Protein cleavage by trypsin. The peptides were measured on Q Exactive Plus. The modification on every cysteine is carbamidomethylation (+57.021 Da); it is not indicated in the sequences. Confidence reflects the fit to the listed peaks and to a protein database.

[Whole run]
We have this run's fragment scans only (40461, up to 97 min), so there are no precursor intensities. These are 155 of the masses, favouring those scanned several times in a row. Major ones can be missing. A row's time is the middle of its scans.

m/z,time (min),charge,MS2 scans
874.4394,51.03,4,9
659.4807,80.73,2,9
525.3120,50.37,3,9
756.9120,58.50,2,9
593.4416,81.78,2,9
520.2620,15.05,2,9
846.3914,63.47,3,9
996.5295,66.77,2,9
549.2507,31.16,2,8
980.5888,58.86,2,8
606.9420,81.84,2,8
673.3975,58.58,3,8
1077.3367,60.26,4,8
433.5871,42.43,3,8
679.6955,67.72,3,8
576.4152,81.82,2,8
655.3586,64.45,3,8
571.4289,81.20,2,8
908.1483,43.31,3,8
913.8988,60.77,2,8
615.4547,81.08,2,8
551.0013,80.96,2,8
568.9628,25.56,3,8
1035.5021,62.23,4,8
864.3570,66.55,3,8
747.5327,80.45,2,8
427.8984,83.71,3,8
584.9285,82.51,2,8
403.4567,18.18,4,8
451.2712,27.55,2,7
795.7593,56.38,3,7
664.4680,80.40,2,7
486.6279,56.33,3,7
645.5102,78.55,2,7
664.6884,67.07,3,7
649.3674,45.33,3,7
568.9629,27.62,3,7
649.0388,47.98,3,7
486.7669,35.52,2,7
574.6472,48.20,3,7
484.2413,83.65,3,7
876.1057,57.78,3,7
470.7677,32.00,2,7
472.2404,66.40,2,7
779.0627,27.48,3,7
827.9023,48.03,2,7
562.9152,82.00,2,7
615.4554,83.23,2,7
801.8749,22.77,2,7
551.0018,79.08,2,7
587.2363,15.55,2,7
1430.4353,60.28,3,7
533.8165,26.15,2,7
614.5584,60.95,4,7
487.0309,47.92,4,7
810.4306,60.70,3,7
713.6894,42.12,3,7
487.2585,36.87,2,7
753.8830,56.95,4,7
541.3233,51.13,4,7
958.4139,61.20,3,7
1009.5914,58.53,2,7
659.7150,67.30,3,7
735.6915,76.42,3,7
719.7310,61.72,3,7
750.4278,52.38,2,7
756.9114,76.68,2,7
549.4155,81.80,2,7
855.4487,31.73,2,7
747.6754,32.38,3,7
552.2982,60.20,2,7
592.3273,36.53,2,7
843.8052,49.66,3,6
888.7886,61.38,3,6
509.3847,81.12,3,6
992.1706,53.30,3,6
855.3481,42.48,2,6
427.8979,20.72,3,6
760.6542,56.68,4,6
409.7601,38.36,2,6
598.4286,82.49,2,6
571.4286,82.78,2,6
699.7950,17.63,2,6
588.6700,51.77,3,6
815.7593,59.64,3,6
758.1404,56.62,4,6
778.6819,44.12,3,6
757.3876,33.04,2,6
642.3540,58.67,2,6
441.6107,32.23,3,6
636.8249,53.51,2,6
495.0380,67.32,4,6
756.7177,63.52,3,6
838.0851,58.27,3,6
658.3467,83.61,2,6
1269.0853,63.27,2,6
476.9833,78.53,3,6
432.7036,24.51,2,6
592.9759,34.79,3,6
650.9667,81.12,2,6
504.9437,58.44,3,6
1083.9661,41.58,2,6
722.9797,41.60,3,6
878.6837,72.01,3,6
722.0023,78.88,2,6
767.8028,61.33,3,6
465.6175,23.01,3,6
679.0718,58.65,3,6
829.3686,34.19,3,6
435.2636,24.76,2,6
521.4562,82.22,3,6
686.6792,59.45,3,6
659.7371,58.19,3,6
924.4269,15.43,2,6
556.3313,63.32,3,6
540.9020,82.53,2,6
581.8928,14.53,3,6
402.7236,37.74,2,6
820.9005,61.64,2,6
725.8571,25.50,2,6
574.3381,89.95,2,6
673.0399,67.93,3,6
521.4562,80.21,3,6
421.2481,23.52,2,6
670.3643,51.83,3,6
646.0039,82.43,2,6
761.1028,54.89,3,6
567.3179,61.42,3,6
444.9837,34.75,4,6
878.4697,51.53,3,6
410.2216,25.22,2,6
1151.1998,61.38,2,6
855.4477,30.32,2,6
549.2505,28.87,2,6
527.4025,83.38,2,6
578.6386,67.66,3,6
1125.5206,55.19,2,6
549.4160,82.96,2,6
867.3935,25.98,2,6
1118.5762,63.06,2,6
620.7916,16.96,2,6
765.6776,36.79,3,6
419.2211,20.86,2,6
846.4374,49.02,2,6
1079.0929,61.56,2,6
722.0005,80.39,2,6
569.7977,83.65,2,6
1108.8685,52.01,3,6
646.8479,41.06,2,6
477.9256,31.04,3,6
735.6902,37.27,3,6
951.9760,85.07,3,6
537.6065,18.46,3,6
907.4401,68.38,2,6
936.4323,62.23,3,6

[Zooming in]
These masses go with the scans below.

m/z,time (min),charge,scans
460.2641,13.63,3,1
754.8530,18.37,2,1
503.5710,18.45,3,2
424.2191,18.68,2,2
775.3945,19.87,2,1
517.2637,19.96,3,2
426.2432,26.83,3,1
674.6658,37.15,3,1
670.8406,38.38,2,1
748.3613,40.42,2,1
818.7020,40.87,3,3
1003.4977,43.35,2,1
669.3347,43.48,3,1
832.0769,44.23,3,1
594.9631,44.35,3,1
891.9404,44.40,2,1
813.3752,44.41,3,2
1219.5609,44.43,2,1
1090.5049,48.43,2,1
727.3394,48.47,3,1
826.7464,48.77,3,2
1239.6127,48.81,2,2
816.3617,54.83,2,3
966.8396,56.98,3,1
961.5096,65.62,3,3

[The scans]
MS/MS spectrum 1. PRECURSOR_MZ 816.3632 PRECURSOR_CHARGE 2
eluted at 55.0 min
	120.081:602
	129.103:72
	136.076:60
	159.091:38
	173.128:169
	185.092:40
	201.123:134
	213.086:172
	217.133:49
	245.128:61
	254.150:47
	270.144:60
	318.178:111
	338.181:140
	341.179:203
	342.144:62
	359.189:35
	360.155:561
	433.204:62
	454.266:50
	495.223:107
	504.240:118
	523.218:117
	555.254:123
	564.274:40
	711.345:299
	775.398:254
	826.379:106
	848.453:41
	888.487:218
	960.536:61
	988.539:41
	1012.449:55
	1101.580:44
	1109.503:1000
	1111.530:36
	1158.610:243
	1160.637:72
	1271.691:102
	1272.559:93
Peptide: DPFYPWDFPEYR, firm, 99%
Fragment assignments: 338.18 [y2] | 564.27 [y4] | 711.35 [y5] | 826.38 [y6] | 1012.45 [y7] | 1109.50 [y8] | 555.25 [y8^2] | 1272.56 [y9] | 213.09 [b2] | 360.16 [b3] | 523.22 [b4] | 342.14 [b3-H2O] | 185.09 [a2] | 495.22 [a4] | 217.13 [int PF-CO] | 245.13 [int PF] | 120.08 [imm(F)] | 136.08 [imm(Y)] | 159.09 [imm(W)]
Looks chimeric with: SLSALGNVISALADGNK, 2+, precursor 815.44. Ions: 201.12 [b2] | 318.18 [y3] | 359.19 [b4] | 433.20 [y4] | 504.24 [y5] | 775.40 [y8] | 1101.58 [y11] | 1158.61 [y12] | 1271.69 [y13]

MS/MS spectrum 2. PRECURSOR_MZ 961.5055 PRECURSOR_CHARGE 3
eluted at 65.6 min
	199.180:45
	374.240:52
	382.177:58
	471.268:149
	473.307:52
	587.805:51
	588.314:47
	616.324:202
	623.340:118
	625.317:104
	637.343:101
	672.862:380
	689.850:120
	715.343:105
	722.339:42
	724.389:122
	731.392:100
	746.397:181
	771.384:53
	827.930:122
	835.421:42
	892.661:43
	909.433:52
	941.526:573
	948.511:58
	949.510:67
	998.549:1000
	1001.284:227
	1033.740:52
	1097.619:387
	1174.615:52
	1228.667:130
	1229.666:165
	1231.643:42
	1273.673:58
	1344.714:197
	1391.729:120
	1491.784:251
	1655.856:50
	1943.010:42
Peptide: ILGGELDHLPEVAFYMVGPIEEVVQK, firm, 99%
Fragment assignments: 374.24 [y3] | 473.31 [y4] | 731.39 [y6] | 941.53 [y8] | 471.27 [y8^2] | 998.55 [y9] | 1097.62 [y10] | 1228.67 [y11] | 1391.73 [y12] | 835.42 [b8] | 948.51 [b9] | 1174.62 [b11] | 587.81 [b11^2] | 1273.67 [b12] | 637.34 [b12^2] | 1344.71 [b13] | 672.86 [b13^2] | 1491.78 [b14] | 746.40 [b14^2] | 827.93 [b15^2] | 199.18 [a2] | 382.18 [int AFY] | 949.51 [b9 isotope] | 1229.67 [y11 isotope]

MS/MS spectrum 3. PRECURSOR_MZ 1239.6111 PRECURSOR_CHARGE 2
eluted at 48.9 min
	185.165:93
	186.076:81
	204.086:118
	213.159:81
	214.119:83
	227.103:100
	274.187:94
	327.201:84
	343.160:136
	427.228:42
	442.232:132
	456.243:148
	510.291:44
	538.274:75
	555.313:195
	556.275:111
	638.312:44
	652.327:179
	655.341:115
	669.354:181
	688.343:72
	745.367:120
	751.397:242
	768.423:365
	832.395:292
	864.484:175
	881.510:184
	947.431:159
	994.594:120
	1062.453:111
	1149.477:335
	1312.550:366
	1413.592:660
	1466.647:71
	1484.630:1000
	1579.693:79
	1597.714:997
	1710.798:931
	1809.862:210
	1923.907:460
Peptide: IVENVNVIIATYSDDSGPMGEVR, firm, 99%
Fragment assignments: 274.19 [y2] | 688.34 [y6] | 745.37 [y7] | 832.40 [y8] | 947.43 [y9] | 1062.45 [y10] | 1149.48 [y11] | 1312.55 [y12] | 1413.59 [y13] | 1484.63 [y14] | 1597.71 [y15] | 1710.80 [y16] | 1809.86 [y17] | 1923.91 [y18] | 213.16 [b2] | 456.24 [b4] | 555.31 [b5] | 669.35 [b6] | 768.42 [b7] | 881.51 [b8] | 994.59 [b9] | 1579.69 [y15-H2O] | 652.33 [b6-NH3] | 751.40 [b7-NH3] | 864.48 [b8-NH3] | 185.17 [a2] | 214.12 [int NV] | 327.20 [int NVI] | 343.16 [int VEN] | 427.23 [int NVNV] | 442.23 [int VENV]

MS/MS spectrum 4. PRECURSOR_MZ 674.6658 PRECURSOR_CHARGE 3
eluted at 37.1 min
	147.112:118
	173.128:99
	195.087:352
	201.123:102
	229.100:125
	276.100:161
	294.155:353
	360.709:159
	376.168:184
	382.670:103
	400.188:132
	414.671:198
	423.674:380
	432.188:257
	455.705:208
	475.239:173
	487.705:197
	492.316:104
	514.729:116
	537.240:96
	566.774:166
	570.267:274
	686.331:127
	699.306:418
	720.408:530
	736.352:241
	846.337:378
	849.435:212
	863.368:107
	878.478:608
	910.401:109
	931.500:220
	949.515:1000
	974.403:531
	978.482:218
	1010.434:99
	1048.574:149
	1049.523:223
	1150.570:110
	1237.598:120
Peptide: GHVFEEM(+15.99)QVAGTPMFVVK, firm, 99%
Fragment assignments: 147.11 [y1] | 173.13 [y3^2] | 492.32 [y4] | 720.41 [y6] | 360.71 [y6^2] | 878.48 [y8] | 949.52 [y9] | 1048.57 [y10] | 195.09 [b2] | 294.16 [b3] | 570.27 [b5] | 699.31 [b6] | 846.34 [b7] | 423.67 [b7^2] | 974.40 [b8] | 487.71 [b8^2] | 537.24 [b9^2] | 931.50 [y9-H2O] | 414.67 [b7-H2O^2] | 910.40 [b8-CH4SO] | 229.10 [int PM] | 276.10 [int M(+15.99)Q] | 376.17 [int PMF] | 475.24 [int PMFV]

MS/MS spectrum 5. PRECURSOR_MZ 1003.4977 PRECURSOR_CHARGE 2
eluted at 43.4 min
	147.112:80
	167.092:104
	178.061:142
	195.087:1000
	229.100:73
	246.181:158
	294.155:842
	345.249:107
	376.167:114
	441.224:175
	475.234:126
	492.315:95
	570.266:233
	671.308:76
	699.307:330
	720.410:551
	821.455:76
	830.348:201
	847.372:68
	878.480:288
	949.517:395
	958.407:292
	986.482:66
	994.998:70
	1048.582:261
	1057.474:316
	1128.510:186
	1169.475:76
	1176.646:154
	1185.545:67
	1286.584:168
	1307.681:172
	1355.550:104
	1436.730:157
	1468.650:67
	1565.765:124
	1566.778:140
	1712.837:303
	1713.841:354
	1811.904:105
Compared with scan 4, the neutral mass is about 15.99 Da lighter. Shared peaks include scan 4's b5, b6, y1, y4, y6, y8, y9 and y10. Moved by the same mass: that scan's b7 to 830.35, b8 to 958.41.
Peptide: GHVFEEMQVAGTPMFVVK, firm, 99%
Fragment assignments: 147.11 [y1] | 246.18 [y2] | 345.25 [y3] | 492.32 [y4] | 720.41 [y6] | 821.46 [y7] | 878.48 [y8] | 949.52 [y9] | 1048.58 [y10] | 1176.65 [y11] | 1307.68 [y12] | 1436.73 [y13] | 1565.77 [y14] | 1712.84 [y15] | 1811.90 [y16] | 195.09 [b2] | 294.16 [b3] | 441.22 [b4] | 570.27 [b5] | 699.31 [b6] | 830.35 [b7] | 958.41 [b8] | 1057.47 [b9] | 1128.51 [b10] | 1286.58 [b12] | 167.09 [a2] | 229.10 [int PM] | 376.17 [int PMF] | 475.23 [int PMFV] | 1566.78 [y14 isotope] | 1713.84 [y15 isotope]

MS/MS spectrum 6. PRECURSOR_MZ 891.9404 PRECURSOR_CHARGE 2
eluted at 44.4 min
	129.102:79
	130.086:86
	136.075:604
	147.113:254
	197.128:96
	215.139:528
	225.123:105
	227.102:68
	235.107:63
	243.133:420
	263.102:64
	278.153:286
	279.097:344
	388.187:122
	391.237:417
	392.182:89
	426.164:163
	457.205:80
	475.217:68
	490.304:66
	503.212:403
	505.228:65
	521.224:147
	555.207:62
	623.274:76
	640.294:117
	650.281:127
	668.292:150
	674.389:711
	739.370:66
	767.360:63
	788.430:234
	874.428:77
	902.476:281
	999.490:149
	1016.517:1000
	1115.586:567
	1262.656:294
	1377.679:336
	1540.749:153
Peptide: ELYDFVNNNPSVLMK, firm, 99%
Fragment assignments: 147.11 [y1] | 278.15 [y2] | 391.24 [y3] | 490.30 [y4] | 674.39 [y6] | 788.43 [y7] | 902.48 [y8] | 1016.52 [y9] | 1115.59 [y10] | 1262.66 [y11] | 1377.68 [y12] | 1540.75 [y13] | 243.13 [b2] | 521.22 [b4] | 668.29 [b5] | 767.36 [b6] | 129.10 [y1-H2O] | 130.09 [y1-NH3] | 999.49 [y9-NH3] | 225.12 [b2-H2O] | 388.19 [b3-H2O] | 503.21 [b4-H2O] | 650.28 [b5-H2O] | 215.14 [a2] | 640.29 [a5] | 235.11 [int DF-CO] | 263.10 [int DF] | 279.10 [int YD] | 392.18 [int LYD] | 426.16 [int YDF] | 136.08 [imm(Y)]

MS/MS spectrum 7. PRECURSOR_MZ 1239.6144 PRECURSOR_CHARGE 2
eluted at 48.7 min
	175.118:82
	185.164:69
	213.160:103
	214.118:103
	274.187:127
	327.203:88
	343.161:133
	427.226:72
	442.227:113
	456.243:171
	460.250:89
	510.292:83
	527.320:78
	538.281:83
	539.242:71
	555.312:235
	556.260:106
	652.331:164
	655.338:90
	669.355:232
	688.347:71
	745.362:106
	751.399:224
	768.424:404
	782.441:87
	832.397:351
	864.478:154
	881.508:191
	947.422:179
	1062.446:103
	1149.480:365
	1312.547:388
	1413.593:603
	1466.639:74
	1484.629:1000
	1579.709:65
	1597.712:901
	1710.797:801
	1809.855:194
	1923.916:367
Same precursor as scan 3 and at about the same time. Recurring here: scan 3's y11, y12, y13, y14, y15, y16, y17 and y18.
Peptide: IVENVNVIIATYSDDSGPMGEVR, firm, 99%
Fragment assignments: 175.12 [y1] | 274.19 [y2] | 460.25 [y4] | 688.35 [y6] | 745.36 [y7] | 832.40 [y8] | 947.42 [y9] | 1062.45 [y10] | 1149.48 [y11] | 1312.55 [y12] | 1413.59 [y13] | 1484.63 [y14] | 1597.71 [y15] | 1710.80 [y16] | 1809.86 [y17] | 1923.92 [y18] | 213.16 [b2] | 456.24 [b4] | 555.31 [b5] | 669.36 [b6] | 768.42 [b7] | 881.51 [b8] | 1579.71 [y15-H2O] | 538.28 [b5-NH3] | 652.33 [b6-NH3] | 751.40 [b7-NH3] | 864.48 [b8-NH3] | 185.16 [a2] | 527.32 [a5] | 214.12 [int NV] | 327.20 [int NVI] | 343.16 [int VEN] | 427.23 [int NVNV] | 442.23 [int VENV]

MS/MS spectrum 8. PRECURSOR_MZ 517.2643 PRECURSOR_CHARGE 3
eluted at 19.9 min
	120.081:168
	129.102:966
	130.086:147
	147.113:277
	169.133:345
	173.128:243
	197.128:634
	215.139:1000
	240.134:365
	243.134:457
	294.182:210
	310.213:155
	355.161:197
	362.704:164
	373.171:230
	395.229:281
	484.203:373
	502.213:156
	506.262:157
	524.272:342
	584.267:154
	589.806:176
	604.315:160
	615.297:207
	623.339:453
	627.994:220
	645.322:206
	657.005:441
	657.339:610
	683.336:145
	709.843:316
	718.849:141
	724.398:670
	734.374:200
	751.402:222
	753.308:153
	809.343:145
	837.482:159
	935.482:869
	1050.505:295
Peptide: LEEKDPSQVETFK, firm, 99%
Fragment assignments: 147.11 [y1] | 294.18 [y2] | 395.23 [y3] | 524.27 [y4] | 623.34 [y5] | 751.40 [y6] | 935.48 [y8] | 1050.51 [y9] | 589.81 [y10^2] | 718.85 [y12^2] | 243.13 [b2] | 615.30 [b5] | 129.10 [y1-H2O] | 130.09 [y1-NH3] | 506.26 [y4-H2O] | 734.37 [y6-NH3] | 645.32 [y11-H2O^2] | 709.84 [y12-H2O^2] | 215.14 [a2] | 355.16 [int EKD-H2O] | 373.17 [int EKD] | 502.21 [int EEKD] | 120.08 [imm(F)]

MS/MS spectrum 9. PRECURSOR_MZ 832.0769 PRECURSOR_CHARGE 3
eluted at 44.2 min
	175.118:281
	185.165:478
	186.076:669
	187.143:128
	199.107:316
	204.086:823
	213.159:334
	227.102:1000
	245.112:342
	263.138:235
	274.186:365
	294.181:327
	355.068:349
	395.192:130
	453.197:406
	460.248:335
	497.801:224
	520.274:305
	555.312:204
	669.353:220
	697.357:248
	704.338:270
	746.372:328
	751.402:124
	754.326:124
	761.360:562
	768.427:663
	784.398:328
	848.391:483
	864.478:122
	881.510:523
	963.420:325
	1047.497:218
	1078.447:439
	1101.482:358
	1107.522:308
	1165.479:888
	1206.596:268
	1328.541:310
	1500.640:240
Against scan 7, this peptide measures about 15.99 Da heavier. Shared peaks include scan 7's b2, b5, b6, b7, b8, y1, y2 and y4. Moved by the same mass: that scan's y6 to 704.34, y7 to 761.36, y8 to 848.39, y9 to 963.42, y10 to 1078.45.
Peptide: IVENVNVIIATYSDDSGPM(+15.99)GEVR, firm, 98%
Fragment assignments: 175.12 [y1] | 274.19 [y2] | 460.25 [y4] | 704.34 [y6] | 761.36 [y7] | 848.39 [y8] | 963.42 [y9] | 1078.45 [y10] | 1165.48 [y11] | 1328.54 [y12] | 1500.64 [y14] | 213.16 [b2] | 555.31 [b5] | 669.35 [b6] | 768.43 [b7] | 881.51 [b8] | 697.36 [y7-CH4SO] | 784.40 [y8-CH4SO] | 1101.48 [y11-CH4SO] | 751.40 [b7-NH3] | 864.48 [b8-NH3] | 185.17 [a2]

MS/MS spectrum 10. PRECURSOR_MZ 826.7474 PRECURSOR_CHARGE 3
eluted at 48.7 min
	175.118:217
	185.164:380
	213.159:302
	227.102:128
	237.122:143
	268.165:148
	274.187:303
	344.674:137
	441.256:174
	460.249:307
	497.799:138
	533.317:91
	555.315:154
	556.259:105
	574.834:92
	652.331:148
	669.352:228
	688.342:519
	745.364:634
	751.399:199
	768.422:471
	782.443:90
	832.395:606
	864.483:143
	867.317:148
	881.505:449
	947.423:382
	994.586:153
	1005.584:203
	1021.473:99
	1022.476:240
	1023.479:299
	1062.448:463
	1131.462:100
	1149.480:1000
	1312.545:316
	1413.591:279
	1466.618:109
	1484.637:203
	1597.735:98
The same neutral mass as scan 7, at another charge and at about the same time. The peaks in common include scan 7's y7, y8, y9, y10, y11, y12, y13 and y14.
Peptide: IVENVNVIIATYSDDSGPMGEVR, firm, 99%
Fragment assignments: 175.12 [y1] | 274.19 [y2] | 460.25 [y4] | 688.34 [y6] | 344.67 [y6^2] | 745.36 [y7] | 832.40 [y8] | 947.42 [y9] | 1062.45 [y10] | 1149.48 [y11] | 1312.55 [y12] | 1413.59 [y13] | 1484.64 [y14] | 213.16 [b2] | 555.32 [b5] | 669.35 [b6] | 768.42 [b7] | 881.51 [b8] | 994.59 [b9] | 1131.46 [y11-H2O] | 1466.62 [y14-H2O] | 652.33 [b6-NH3] | 751.40 [b7-NH3] | 864.48 [b8-NH3] | 185.16 [a2]

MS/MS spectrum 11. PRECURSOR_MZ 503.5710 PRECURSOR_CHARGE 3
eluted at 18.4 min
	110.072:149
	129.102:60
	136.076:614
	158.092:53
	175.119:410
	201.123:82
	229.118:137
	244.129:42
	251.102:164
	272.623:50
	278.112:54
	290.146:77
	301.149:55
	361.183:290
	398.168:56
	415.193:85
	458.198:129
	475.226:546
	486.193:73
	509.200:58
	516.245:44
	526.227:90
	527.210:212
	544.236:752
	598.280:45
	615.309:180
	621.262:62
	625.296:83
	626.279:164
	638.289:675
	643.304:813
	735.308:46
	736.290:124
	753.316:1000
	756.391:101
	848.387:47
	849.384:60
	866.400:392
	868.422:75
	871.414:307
Peptide: KGDNEVIDYNGER, firm, 99%
Fragment assignments: 175.12 [y1] | 361.18 [y3] | 475.23 [y4] | 638.29 [y5] | 753.32 [y6] | 866.40 [y7] | 301.15 [b3] | 415.19 [b4] | 544.24 [b5] | 272.62 [b5^2] | 643.30 [b6] | 756.39 [b7] | 871.41 [b8] | 158.09 [y1-NH3] | 458.20 [y4-NH3] | 621.26 [y5-NH3] | 735.31 [y6-H2O] | 736.29 [y6-NH3] | 848.39 [y7-H2O] | 398.17 [b4-NH3] | 526.23 [b5-H2O] | 527.21 [b5-NH3] | 625.30 [b6-H2O] | 626.28 [b6-NH3] | 516.25 [a5] | 615.31 [a6] | 201.12 [int EV-CO] | 229.12 [int EV] | 278.11 [int YN] | 136.08 [imm(Y)]

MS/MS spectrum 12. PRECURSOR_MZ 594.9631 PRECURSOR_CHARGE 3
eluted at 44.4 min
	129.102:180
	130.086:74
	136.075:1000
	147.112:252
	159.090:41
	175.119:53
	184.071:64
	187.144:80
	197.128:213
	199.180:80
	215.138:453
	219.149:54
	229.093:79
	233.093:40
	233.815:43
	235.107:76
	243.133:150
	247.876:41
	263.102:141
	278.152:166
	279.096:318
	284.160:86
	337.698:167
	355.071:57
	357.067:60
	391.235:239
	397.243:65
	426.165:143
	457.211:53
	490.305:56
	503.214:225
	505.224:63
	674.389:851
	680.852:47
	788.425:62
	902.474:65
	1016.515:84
The same neutral mass as scan 6, in a different charge state and at about the same time. Recurring here: scan 6's y1, y2, y3, y4, y6, y7, y8 and y9.
Peptide: ELYDFVNNNPSVLMK, firm, 99%
Fragment assignments: 147.11 [y1] | 278.15 [y2] | 391.24 [y3] | 490.31 [y4] | 674.39 [y6] | 337.70 [y6^2] | 788.43 [y7] | 902.47 [y8] | 1016.52 [y9] | 243.13 [b2] | 129.10 [y1-H2O] | 130.09 [y1-NH3] | 503.21 [b4-H2O] | 215.14 [a2] | 229.09 [int NN] | 235.11 [int DF-CO] | 263.10 [int DF] | 279.10 [int YD] | 284.16 [int PSV] | 397.24 [int PSVL] | 426.17 [int YDF] | 136.08 [imm(Y)]

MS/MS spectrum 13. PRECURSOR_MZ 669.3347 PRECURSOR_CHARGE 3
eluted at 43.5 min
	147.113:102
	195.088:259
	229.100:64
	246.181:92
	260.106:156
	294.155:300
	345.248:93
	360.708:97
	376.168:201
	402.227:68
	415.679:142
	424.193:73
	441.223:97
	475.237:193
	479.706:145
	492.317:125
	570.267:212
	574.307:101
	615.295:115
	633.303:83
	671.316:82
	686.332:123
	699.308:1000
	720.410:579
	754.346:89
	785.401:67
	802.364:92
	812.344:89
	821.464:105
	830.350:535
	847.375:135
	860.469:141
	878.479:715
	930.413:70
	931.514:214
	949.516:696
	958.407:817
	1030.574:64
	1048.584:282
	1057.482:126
Same neutral mass as scan 5, at another charge and at about the same time. Shared peaks include scan 5's y2, y3, y4, y6, y7, y8, y9 and y10.
Peptide: GHVFEEMQVAGTPMFVVK, firm, 99%
Fragment assignments: 147.11 [y1] | 246.18 [y2] | 345.25 [y3] | 492.32 [y4] | 720.41 [y6] | 360.71 [y6^2] | 821.46 [y7] | 878.48 [y8] | 949.52 [y9] | 1048.58 [y10] | 195.09 [b2] | 294.16 [b3] | 441.22 [b4] | 570.27 [b5] | 699.31 [b6] | 830.35 [b7] | 415.68 [b7^2] | 958.41 [b8] | 479.71 [b8^2] | 1057.48 [b9] | 402.23 [y7-H2O^2] | 860.47 [y8-H2O] | 931.51 [y9-H2O] | 1030.57 [y10-H2O] | 812.34 [b7-H2O] | 671.32 [a6] | 930.41 [a8] | 229.10 [int PM] | 260.11 [int MQ] | 376.17 [int PMF] | 475.24 [int PMFV] | 574.31 [int PMFVV]

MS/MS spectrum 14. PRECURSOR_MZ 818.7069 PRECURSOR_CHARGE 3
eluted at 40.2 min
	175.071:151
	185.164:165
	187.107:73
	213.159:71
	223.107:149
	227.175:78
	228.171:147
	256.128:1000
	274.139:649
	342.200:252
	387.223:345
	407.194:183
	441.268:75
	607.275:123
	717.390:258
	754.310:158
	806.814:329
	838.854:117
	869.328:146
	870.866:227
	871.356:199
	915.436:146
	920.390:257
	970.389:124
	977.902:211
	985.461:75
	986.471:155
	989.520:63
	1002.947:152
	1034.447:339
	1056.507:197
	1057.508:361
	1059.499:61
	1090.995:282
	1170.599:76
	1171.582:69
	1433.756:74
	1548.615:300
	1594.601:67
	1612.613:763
Peptide: SSVLLDVKPWDDETDM(+15.99)AEMEK, firm, 98%
Fragment assignments: 407.19 [y3] | 607.28 [y5] | 754.31 [y6] | 869.33 [y7] | 970.39 [y8] | 1612.61 [y13] | 806.81 [y13^2] | 870.87 [y14^2] | 920.39 [y15^2] | 977.90 [y16^2] | 1034.45 [y17^2] | 1091.00 [y18^2] | 175.07 [b2] | 274.14 [b3] | 387.22 [b4] | 1548.62 [y13-CH4SO] | 1594.60 [y13-H2O] | 838.85 [y14-CH4SO^2] | 256.13 [b3-H2O] | 185.16 [int VL-CO] | 187.11 [int SV] | 213.16 [int VL] | 227.18 [int LL] | 228.17 [int VK] | 342.20 [int LLD] | 441.27 [int VLLD]

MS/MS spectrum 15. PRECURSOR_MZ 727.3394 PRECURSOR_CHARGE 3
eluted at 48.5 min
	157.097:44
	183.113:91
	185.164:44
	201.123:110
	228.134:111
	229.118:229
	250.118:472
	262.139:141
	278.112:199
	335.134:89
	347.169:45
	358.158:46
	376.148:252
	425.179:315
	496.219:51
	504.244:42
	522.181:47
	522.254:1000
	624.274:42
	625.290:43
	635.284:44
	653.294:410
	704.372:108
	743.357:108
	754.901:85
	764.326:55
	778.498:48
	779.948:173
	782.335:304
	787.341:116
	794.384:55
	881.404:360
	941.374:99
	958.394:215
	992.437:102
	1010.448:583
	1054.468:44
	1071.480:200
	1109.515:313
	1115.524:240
Peptide: NYFAQYGNIVEVEMPYDK, firm, 99%
Fragment assignments: 262.14 [y2] | 522.25 [y4] | 653.29 [y5] | 782.34 [y6] | 881.40 [y7] | 1010.45 [y8] | 1109.52 [y9] | 278.11 [b2] | 425.18 [b3] | 496.22 [b4] | 624.27 [b5] | 787.34 [b6] | 958.39 [b8] | 1071.48 [b9] | 504.24 [y4-H2O] | 635.28 [y5-H2O] | 764.33 [y6-H2O] | 992.44 [y8-H2O] | 941.37 [b8-NH3] | 1054.47 [b9-NH3] | 250.12 [a2] | 201.12 [int VE-CO] | 228.13 [int NI] | 229.12 [int VE] | 335.13 [int YGN] | 347.17 [int FAQ] | 358.16 [int EVE] | 376.15 [int PYD]

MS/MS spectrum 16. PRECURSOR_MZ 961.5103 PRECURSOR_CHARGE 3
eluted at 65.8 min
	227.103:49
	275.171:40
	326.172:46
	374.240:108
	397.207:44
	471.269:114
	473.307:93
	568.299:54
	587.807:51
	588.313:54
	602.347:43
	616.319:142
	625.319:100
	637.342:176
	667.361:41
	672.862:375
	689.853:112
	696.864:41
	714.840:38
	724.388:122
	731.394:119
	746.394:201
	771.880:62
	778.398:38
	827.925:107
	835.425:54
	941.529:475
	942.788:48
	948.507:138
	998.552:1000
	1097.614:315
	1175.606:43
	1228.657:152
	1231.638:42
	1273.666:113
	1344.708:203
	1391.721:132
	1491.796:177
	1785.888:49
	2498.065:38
The same precursor as scan 2 and at about the same time. Recurring here: scan 2's y4, y6, y8, y8^2, y9, y10, y11 and y12.
Peptide: ILGGELDHLPEVAFYMVGPIEEVVQK, good, 90%
Fragment assignments: 275.17 [y2] | 374.24 [y3] | 473.31 [y4] | 602.35 [y5] | 731.39 [y6] | 941.53 [y8] | 471.27 [y8^2] | 998.55 [y9] | 1097.61 [y10] | 1228.66 [y11] | 1391.72 [y12] | 835.43 [b8] | 948.51 [b9] | 587.81 [b11^2] | 1273.67 [b12] | 637.34 [b12^2] | 1344.71 [b13] | 672.86 [b13^2] | 1491.80 [b14] | 746.39 [b14^2] | 827.93 [b15^2] | 1785.89 [b16] | 227.10 [int PE] | 326.17 [int PEV] | 397.21 [int PEVA] | 568.30 [int PIEEV] | 667.36 [int PIEEVV] | 588.31 [b11^2 isotope]

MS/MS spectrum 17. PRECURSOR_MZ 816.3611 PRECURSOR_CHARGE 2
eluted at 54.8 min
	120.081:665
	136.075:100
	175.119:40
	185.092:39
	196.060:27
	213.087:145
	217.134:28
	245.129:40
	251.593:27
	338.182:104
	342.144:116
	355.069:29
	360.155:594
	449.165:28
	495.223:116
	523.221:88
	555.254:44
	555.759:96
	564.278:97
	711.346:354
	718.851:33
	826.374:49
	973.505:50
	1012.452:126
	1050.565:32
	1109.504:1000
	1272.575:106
The same precursor as scan 1 and at about the same time. The peaks in common include scan 1's y2, y4, y5, y6, y7, y8, y8^2 and y9.
Peptide: DPFYPWDFPEYR, firm, 99%
Fragment assignments: 175.12 [y1] | 338.18 [y2] | 564.28 [y4] | 711.35 [y5] | 826.37 [y6] | 1012.45 [y7] | 1109.50 [y8] | 555.25 [y8^2] | 1272.58 [y9] | 213.09 [b2] | 360.16 [b3] | 523.22 [b4] | 342.14 [b3-H2O] | 185.09 [a2] | 495.22 [a4] | 217.13 [int PF-CO] | 245.13 [int PF] | 120.08 [imm(F)] | 136.08 [imm(Y)]

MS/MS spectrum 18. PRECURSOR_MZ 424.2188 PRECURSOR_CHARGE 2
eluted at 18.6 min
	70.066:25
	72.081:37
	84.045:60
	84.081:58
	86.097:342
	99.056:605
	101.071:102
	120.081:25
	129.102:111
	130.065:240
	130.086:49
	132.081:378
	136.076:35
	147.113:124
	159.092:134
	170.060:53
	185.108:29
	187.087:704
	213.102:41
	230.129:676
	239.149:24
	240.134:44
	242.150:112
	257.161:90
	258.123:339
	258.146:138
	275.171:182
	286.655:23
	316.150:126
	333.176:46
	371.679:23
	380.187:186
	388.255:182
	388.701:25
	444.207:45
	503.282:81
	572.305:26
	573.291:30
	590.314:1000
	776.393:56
Peptide: AWSDIQK, firm, 99%
Fragment assignments: 147.11 [y1] | 275.17 [y2] | 388.26 [y3] | 503.28 [y4] | 590.31 [y5] | 776.39 [y6] | 388.70 [y6^2] | 258.12 [b2] | 129.10 [y1-H2O] | 130.09 [y1-NH3] | 257.16 [y2-H2O] | 258.15 [y2-NH3] | 572.31 [y5-H2O] | 573.29 [y5-NH3] | 286.66 [y5-H2O^2] | 380.19 [y6-NH3^2] | 230.13 [a2] | 242.15 [int IQ] | 316.15 [int SDI] | 444.21 [int SDIQ] | 84.05 [imm(Q-NH3)] | 84.08 [imm(K-NH3)] | 86.10 [imm(L/I)] | 101.07 [imm(Q)] | 159.09 [imm(W)]

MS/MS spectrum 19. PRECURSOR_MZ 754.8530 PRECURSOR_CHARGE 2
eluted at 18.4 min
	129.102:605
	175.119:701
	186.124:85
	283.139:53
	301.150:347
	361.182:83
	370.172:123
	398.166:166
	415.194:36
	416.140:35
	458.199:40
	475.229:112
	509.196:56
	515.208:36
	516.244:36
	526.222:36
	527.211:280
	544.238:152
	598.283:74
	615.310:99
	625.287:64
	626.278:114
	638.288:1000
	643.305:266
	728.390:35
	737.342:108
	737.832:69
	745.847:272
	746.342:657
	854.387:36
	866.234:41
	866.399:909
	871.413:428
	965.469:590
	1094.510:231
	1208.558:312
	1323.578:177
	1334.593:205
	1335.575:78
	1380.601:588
Same neutral mass as scan 11, at another charge and at about the same time. Recurring here: scan 11's b5, b6, b8, y1, y3, y4, y5 and y7.
Peptide: KGDNEVIDYNGER, firm, 99%
Fragment assignments: 175.12 [y1] | 361.18 [y3] | 475.23 [y4] | 638.29 [y5] | 866.40 [y7] | 965.47 [y8] | 1094.51 [y9] | 1208.56 [y10] | 1323.58 [y11] | 1380.60 [y12] | 186.12 [b2] | 301.15 [b3] | 415.19 [b4] | 544.24 [b5] | 643.31 [b6] | 871.41 [b8] | 1334.59 [b12] | 458.20 [y4-NH3] | 283.14 [b3-H2O] | 398.17 [b4-NH3] | 526.22 [b5-H2O] | 527.21 [b5-NH3] | 625.29 [b6-H2O] | 626.28 [b6-NH3] | 854.39 [b8-NH3] | 516.24 [a5] | 615.31 [a6] | 745.85 [parent-H2O^2] | 746.34 [parent-NH3^2] | 416.14 [int GDNE]

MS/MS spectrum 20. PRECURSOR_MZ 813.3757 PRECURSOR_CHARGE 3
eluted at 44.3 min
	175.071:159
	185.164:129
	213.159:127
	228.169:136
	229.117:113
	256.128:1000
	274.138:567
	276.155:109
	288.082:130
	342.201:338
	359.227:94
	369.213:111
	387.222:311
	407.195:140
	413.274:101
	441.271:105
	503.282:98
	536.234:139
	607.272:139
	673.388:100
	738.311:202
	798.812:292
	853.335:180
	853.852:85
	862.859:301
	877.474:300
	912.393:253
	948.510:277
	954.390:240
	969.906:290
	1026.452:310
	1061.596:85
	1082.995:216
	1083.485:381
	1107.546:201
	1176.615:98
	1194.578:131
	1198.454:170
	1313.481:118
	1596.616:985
Relative to scan 14, the neutral mass is about 15.99 Da lighter. Recurring here: scan 14's b2, b3, b4, y3 and y5. Moved by the same mass, divided by the ion's charge: that scan's y6 to 738.31, y7 to 853.34, y8 to 954.39, y13 to 1596.62, y13^2 to 798.81.
Peptide: SSVLLDVKPWDDETDMAEMEK, firm, 99%
Fragment assignments: 276.16 [y2] | 407.20 [y3] | 536.23 [y4] | 607.27 [y5] | 738.31 [y6] | 853.34 [y7] | 954.39 [y8] | 1198.45 [y10] | 1313.48 [y11] | 1596.62 [y13] | 798.81 [y13^2] | 862.86 [y14^2] | 912.39 [y15^2] | 969.91 [y16^2] | 1026.45 [y17^2] | 1083.00 [y18^2] | 175.07 [b2] | 274.14 [b3] | 387.22 [b4] | 853.85 [y14-H2O^2] | 256.13 [b3-H2O] | 369.21 [b4-H2O] | 359.23 [a4] | 185.16 [int VL-CO] | 213.16 [int VL] | 228.17 [int VK] | 229.12 [int LD] | 342.20 [int LLD] | 413.27 [int SVLL] | 441.27 [int VLLD]
Looks chimeric with: DGDYDLAGFAVGAVEK, 2+, precursor 813.89. Ions: 288.08 [b3] | 503.28 [y5] | 673.39 [y7] | 877.47 [y9] | 948.51 [y10] | 1061.60 [y11] | 1176.62 [y12]

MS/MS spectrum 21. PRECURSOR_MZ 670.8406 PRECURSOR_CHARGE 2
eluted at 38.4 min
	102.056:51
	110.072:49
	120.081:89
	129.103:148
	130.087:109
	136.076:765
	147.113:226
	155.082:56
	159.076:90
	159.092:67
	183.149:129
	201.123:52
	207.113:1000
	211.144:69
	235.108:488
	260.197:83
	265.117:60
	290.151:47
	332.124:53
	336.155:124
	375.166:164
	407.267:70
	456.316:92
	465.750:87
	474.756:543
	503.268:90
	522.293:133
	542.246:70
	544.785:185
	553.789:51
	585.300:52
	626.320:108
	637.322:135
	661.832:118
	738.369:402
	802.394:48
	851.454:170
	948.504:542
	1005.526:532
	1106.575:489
Peptide: AYTGPLTDDFIK, firm, 99%
Fragment assignments: 147.11 [y1] | 260.20 [y2] | 407.27 [y3] | 522.29 [y4] | 637.32 [y5] | 738.37 [y6] | 851.45 [y7] | 948.50 [y8] | 474.76 [y8^2] | 1005.53 [y9] | 503.27 [y9^2] | 1106.58 [y10] | 553.79 [y10^2] | 235.11 [b2] | 336.16 [b3] | 129.10 [y1-H2O] | 130.09 [y1-NH3] | 465.75 [y8-H2O^2] | 544.79 [y10-H2O^2] | 626.32 [y11-H2O^2] | 375.17 [b4-H2O] | 585.30 [b6-H2O] | 207.11 [a2] | 661.83 [parent-H2O^2] | 155.08 [int GP] | 159.08 [int TG] | 183.15 [int PL-CO] | 211.14 [int PL] | 265.12 [int YT] | 542.25 [int PLTDD] | 120.08 [imm(F)] | 136.08 [imm(Y)]

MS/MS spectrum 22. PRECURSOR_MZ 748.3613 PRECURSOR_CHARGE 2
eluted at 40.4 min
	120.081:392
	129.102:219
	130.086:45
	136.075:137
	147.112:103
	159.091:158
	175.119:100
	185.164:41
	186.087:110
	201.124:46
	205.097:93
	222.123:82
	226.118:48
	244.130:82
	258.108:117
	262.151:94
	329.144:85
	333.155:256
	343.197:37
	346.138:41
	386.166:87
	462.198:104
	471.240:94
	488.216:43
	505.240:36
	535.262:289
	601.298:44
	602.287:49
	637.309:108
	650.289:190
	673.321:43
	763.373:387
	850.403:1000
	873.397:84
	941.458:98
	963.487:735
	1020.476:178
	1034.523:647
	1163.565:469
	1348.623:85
Peptide: FGQEALSLDSWSR, firm, 99%
Fragment assignments: 175.12 [y1] | 262.15 [y2] | 535.26 [y4] | 650.29 [y5] | 763.37 [y6] | 850.40 [y7] | 963.49 [y8] | 1034.52 [y9] | 1163.57 [y10] | 205.10 [b2] | 333.16 [b3] | 462.20 [b4] | 637.31 [y11-H2O^2] | 186.09 [int GQ] | 201.12 [int LS] | 258.11 [int QE] | 329.14 [int QEA] | 386.17 [int GQEA] | 120.08 [imm(F)] | 159.09 [imm(W)]

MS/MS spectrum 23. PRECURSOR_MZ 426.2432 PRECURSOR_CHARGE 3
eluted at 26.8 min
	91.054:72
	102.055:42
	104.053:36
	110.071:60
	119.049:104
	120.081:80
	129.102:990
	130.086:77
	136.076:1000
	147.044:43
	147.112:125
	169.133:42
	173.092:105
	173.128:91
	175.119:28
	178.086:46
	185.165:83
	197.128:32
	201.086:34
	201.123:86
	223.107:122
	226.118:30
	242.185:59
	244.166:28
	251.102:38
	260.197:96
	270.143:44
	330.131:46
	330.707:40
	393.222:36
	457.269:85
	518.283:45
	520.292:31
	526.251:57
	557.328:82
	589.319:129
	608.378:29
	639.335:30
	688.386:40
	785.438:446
Peptide: YSLKPVAEELK, firm, 99%
Fragment assignments: 147.11 [y1] | 260.20 [y2] | 518.28 [y4] | 589.32 [y5] | 688.39 [y6] | 785.44 [y7] | 393.22 [y7^2] | 457.27 [y8^2] | 557.33 [y10^2] | 251.10 [b2] | 129.10 [y1-H2O] | 130.09 [y1-NH3] | 242.19 [y2-H2O] | 223.11 [a2] | 169.13 [int PV-CO] | 173.09 [int AE-CO] | 173.13 [int SL-CO] | 197.13 [int PV] | 201.09 [int AE] | 201.12 [int SL] | 330.13 [int AEE] | 526.25 [int PVAEE] | 639.34 [int PVAEEL] | 102.06 [imm(E)] | 136.08 [imm(Y)]

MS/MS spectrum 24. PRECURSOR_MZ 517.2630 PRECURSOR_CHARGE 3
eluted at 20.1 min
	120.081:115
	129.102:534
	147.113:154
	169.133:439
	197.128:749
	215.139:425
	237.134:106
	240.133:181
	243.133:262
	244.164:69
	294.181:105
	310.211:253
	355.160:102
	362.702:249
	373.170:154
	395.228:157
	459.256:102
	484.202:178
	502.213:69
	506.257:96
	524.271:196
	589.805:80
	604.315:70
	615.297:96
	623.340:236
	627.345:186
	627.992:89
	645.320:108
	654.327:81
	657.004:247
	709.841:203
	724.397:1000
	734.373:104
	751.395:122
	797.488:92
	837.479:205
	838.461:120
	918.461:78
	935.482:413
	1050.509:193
Same precursor as scan 8 and at about the same time. Shared peaks include that scan's y2, y3, y4, y5, y6, y8, y9 and y10^2.
Peptide: LEEKDPSQVETFK, firm, 99%
Fragment assignments: 147.11 [y1] | 294.18 [y2] | 395.23 [y3] | 524.27 [y4] | 623.34 [y5] | 751.40 [y6] | 935.48 [y8] | 1050.51 [y9] | 589.81 [y10^2] | 654.33 [y11^2] | 243.13 [b2] | 615.30 [b5] | 129.10 [y1-H2O] | 506.26 [y4-H2O] | 734.37 [y6-NH3] | 918.46 [y8-NH3] | 645.32 [y11-H2O^2] | 709.84 [y12-H2O^2] | 215.14 [a2] | 355.16 [int EKD-H2O] | 373.17 [int EKD] | 502.21 [int EEKD] | 120.08 [imm(F)]

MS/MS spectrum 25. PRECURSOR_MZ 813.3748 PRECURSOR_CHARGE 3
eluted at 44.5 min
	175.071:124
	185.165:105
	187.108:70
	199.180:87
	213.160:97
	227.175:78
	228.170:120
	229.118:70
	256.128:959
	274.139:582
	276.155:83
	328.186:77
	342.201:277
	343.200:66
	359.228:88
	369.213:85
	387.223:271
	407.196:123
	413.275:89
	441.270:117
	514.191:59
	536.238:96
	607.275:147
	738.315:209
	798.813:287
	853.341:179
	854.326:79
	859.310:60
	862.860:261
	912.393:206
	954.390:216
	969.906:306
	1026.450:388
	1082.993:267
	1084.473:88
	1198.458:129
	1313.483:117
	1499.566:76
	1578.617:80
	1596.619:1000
Same precursor as scan 20 and at about the same time. Recurring here: that scan's y11, y13, y13^2, y14^2, y15^2, y16^2, y17^2 and y18^2.
Peptide: SSVLLDVKPWDDETDMAEMEK, firm, 99%
Fragment assignments: 276.16 [y2] | 407.20 [y3] | 536.24 [y4] | 607.28 [y5] | 738.32 [y6] | 853.34 [y7] | 954.39 [y8] | 1198.46 [y10] | 1313.48 [y11] | 1499.57 [y12] | 1596.62 [y13] | 798.81 [y13^2] | 862.86 [y14^2] | 912.39 [y15^2] | 969.91 [y16^2] | 1026.45 [y17^2] | 1082.99 [y18^2] | 175.07 [b2] | 274.14 [b3] | 387.22 [b4] | 1578.62 [y13-H2O] | 256.13 [b3-H2O] | 369.21 [b4-H2O] | 359.23 [a4] | 185.17 [int VL-CO] | 187.11 [int SV] | 199.18 [int LL-CO] | 213.16 [int VL] | 227.18 [int LL] | 228.17 [int VK] | 229.12 [int LD] | 328.19 [int LDV] | 342.20 [int LLD] | 413.28 [int SVLL] | 441.27 [int VLLD] | 514.19 [int PWDD]

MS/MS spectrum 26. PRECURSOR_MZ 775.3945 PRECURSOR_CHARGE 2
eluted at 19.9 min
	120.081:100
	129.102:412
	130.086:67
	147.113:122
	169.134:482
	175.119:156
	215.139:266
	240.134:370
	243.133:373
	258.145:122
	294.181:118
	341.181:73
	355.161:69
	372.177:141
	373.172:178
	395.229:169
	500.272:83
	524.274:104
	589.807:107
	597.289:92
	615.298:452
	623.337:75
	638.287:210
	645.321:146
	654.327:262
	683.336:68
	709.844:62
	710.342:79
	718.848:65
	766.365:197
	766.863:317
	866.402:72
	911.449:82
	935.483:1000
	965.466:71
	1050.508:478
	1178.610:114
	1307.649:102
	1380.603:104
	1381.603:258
The same neutral mass as scan 8, at another charge and at about the same time. Recurring here: that scan's y2, y3, y4, y5, y8, y9, y10^2 and y12^2.
Peptide: LEEKDPSQVETFK, firm, 99%
Fragment assignments: 147.11 [y1] | 294.18 [y2] | 395.23 [y3] | 524.27 [y4] | 623.34 [y5] | 935.48 [y8] | 1050.51 [y9] | 1178.61 [y10] | 589.81 [y10^2] | 1307.65 [y11] | 654.33 [y11^2] | 718.85 [y12^2] | 243.13 [b2] | 372.18 [b3] | 500.27 [b4] | 615.30 [b5] | 129.10 [y1-H2O] | 130.09 [y1-NH3] | 645.32 [y11-H2O^2] | 709.84 [y12-H2O^2] | 710.34 [y12-NH3^2] | 597.29 [b5-H2O] | 215.14 [a2] | 240.13 [int EK-H2O] | 258.15 [int EK] | 341.18 [int KDP] | 355.16 [int EKD-H2O] | 373.17 [int EKD] | 120.08 [imm(F)]

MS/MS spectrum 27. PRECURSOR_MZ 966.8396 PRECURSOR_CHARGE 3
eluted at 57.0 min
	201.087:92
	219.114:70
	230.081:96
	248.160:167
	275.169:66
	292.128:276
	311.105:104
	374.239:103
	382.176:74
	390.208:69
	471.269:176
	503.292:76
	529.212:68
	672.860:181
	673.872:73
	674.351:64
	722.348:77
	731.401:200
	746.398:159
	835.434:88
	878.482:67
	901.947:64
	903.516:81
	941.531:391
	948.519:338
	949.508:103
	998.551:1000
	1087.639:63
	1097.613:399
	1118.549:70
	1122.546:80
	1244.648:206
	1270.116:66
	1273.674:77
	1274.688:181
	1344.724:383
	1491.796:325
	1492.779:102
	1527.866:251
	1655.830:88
Compared with scan 16, this peptide measures about 15.99 Da heavier. The peaks in common include scan 16's b14^2, y2, y3, y6, y8, y8^2, y9 and y10. Moved by the same mass: scan 16's y11 to 1244.65.
Peptide: ILGGELDHLPEVAFYM(+15.99)VGPIEEVVQK, good, 90%
Fragment assignments: 275.17 [y2] | 374.24 [y3] | 731.40 [y6] | 941.53 [y8] | 471.27 [y8^2] | 998.55 [y9] | 1097.61 [y10] | 1244.65 [y11] | 835.43 [b8] | 948.52 [b9] | 1273.67 [b12] | 1344.72 [b13] | 672.86 [b13^2] | 1491.80 [b14] | 746.40 [b14^2] | 219.11 [int AF] | 311.11 [int YM(+15.99)] | 382.18 [int AFY] | 529.21 [int AFYM(+15.99)]

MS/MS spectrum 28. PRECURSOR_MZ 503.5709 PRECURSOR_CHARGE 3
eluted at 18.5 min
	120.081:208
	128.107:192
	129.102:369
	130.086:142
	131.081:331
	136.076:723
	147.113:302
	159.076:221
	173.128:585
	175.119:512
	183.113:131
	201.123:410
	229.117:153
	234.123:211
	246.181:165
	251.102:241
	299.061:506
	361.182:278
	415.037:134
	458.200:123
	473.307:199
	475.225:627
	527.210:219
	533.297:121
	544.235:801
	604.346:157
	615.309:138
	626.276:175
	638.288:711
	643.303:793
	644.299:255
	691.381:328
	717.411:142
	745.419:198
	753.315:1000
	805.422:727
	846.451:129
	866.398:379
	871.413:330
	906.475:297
The same precursor as scan 11 and at about the same time. Shared peaks include that scan's b6, b8, y1, y3, y4, y5, y6 and y7.
Peptide: KGDNEVIDYNGER, firm, 99%
Fragment assignments: 175.12 [y1] | 361.18 [y3] | 475.23 [y4] | 638.29 [y5] | 753.32 [y6] | 866.40 [y7] | 544.24 [b5] | 643.30 [b6] | 871.41 [b8] | 458.20 [y4-NH3] | 527.21 [b5-NH3] | 626.28 [b6-NH3] | 615.31 [a6] | 201.12 [int EV-CO] | 229.12 [int EV] | 136.08 [imm(Y)]

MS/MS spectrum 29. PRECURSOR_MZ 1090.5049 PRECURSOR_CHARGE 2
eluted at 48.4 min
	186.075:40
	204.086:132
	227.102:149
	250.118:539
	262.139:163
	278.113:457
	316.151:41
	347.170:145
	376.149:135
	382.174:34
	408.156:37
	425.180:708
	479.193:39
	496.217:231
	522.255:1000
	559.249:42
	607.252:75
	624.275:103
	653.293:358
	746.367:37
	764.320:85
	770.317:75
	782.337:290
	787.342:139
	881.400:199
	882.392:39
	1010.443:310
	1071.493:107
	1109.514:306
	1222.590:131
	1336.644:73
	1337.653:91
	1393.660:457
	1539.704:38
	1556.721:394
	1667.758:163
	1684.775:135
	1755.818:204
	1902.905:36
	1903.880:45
The same neutral mass as scan 15, in a different charge state and at about the same time. Shared peaks include scan 15's b9, y2, y4, y5, y6, y7, y8 and y9.
Peptide: NYFAQYGNIVEVEMPYDK, firm, 99%
Fragment assignments: 262.14 [y2] | 522.26 [y4] | 653.29 [y5] | 782.34 [y6] | 881.40 [y7] | 1010.44 [y8] | 1109.51 [y9] | 1222.59 [y10] | 1336.64 [y11] | 1393.66 [y12] | 1556.72 [y13] | 1684.78 [y14] | 1902.91 [y16] | 278.11 [b2] | 425.18 [b3] | 496.22 [b4] | 624.28 [b5] | 787.34 [b6] | 1071.49 [b9] | 1755.82 [b15] | 764.32 [y6-H2O] | 1539.70 [y13-NH3] | 1667.76 [y14-NH3] | 408.16 [b3-NH3] | 479.19 [b4-NH3] | 607.25 [b5-NH3] | 770.32 [b6-NH3] | 250.12 [a2] | 347.17 [int FAQ] | 376.15 [int PYD] | 382.17 [int YFA] | 1337.65 [y11 isotope]

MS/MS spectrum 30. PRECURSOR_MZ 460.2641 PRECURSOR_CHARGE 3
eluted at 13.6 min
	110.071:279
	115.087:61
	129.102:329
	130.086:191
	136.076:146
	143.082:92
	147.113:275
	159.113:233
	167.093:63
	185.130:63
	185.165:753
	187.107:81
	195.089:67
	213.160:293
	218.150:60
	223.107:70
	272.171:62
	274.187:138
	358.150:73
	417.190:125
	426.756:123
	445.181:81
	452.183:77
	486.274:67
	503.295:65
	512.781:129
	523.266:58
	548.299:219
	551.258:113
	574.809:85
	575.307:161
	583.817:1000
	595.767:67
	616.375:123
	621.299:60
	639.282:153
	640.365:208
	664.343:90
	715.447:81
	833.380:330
Peptide: VLAAGDHVINNKK, firm, 99%
Fragment assignments: 147.11 [y1] | 503.30 [y4] | 616.38 [y5] | 715.45 [y6] | 426.76 [y7^2] | 512.78 [y9^2] | 548.30 [y10^2] | 583.82 [y11^2] | 640.37 [y12^2] | 213.16 [b2] | 664.34 [b7] | 129.10 [y1-H2O] | 130.09 [y1-NH3] | 486.27 [y4-NH3] | 574.81 [y11-H2O^2] | 575.31 [y11-NH3^2] | 185.17 [a2] | 115.09 [int AA-CO] | 143.08 [int AA] | 185.13 [int LA] | 110.07 [imm(H)]

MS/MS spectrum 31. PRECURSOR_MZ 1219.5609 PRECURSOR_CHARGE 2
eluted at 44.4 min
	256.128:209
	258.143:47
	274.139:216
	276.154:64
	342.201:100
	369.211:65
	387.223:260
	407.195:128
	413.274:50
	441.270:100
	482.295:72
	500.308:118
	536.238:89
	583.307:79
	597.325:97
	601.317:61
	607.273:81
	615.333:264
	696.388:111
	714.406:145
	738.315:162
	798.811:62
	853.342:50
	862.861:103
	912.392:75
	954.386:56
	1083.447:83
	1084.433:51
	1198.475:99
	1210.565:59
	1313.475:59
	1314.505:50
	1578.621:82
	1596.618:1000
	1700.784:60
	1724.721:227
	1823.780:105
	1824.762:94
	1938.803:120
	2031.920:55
The same neutral mass as scan 20, in a different charge state and at about the same time. Shared peaks include that scan's y6, y7, y8, y11, y13, y13^2, y14^2 and y15^2.
Peptide: SSVLLDVKPWDDETDMAEMEK, firm, 99%
Fragment assignments: 276.15 [y2] | 407.20 [y3] | 536.24 [y4] | 607.27 [y5] | 738.32 [y6] | 853.34 [y7] | 954.39 [y8] | 1313.48 [y11] | 1596.62 [y13] | 798.81 [y13^2] | 1724.72 [y14] | 862.86 [y14^2] | 1823.78 [y15] | 912.39 [y15^2] | 1938.80 [y16] | 274.14 [b3] | 387.22 [b4] | 500.31 [b5] | 615.33 [b6] | 714.41 [b7] | 1700.78 [b15] | 2031.92 [b18] | 258.14 [y2-H2O] | 1578.62 [y13-H2O] | 256.13 [b3-H2O] | 369.21 [b4-H2O] | 482.30 [b5-H2O] | 597.33 [b6-H2O] | 696.39 [b7-H2O] | 1210.57 [parent-H2O^2] | 342.20 [int LLD] | 413.27 [int SVLL] | 441.27 [int VLLD]

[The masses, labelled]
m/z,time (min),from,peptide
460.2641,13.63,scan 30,VLAAGDHVINNKK
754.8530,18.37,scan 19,KGDNEVIDYNGER
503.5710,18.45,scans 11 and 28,KGDNEVIDYNGER
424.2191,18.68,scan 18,AWSDIQK
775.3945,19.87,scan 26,LEEKDPSQVETFK
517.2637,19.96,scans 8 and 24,LEEKDPSQVETFK
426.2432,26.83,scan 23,YSLKPVAEELK
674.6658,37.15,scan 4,GHVFEEM(+15.99)QVAGTPMFVVK
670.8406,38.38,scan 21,AYTGPLTDDFIK
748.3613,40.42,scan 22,FGQEALSLDSWSR
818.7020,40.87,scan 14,SSVLLDVKPWDDETDM(+15.99)AEMEK
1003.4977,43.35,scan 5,GHVFEEMQVAGTPMFVVK
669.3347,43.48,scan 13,GHVFEEMQVAGTPMFVVK
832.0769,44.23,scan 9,IVENVNVIIATYSDDSGPM(+15.99)GEVR
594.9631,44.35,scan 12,ELYDFVNNNPSVLMK
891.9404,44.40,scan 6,ELYDFVNNNPSVLMK
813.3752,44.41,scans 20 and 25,SSVLLDVKPWDDETDMAEMEK
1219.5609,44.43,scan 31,SSVLLDVKPWDDETDMAEMEK
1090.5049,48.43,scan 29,NYFAQYGNIVEVEMPYDK
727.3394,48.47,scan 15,NYFAQYGNIVEVEMPYDK
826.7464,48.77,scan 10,IVENVNVIIATYSDDSGPMGEVR
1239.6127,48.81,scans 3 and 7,IVENVNVIIATYSDDSGPMGEVR
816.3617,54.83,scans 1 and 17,DPFYPWDFPEYR
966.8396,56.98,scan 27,ILGGELDHLPEVAFYM(+15.99)VGPIEEVVQK
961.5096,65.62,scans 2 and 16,ILGGELDHLPEVAFYMVGPIEEVVQK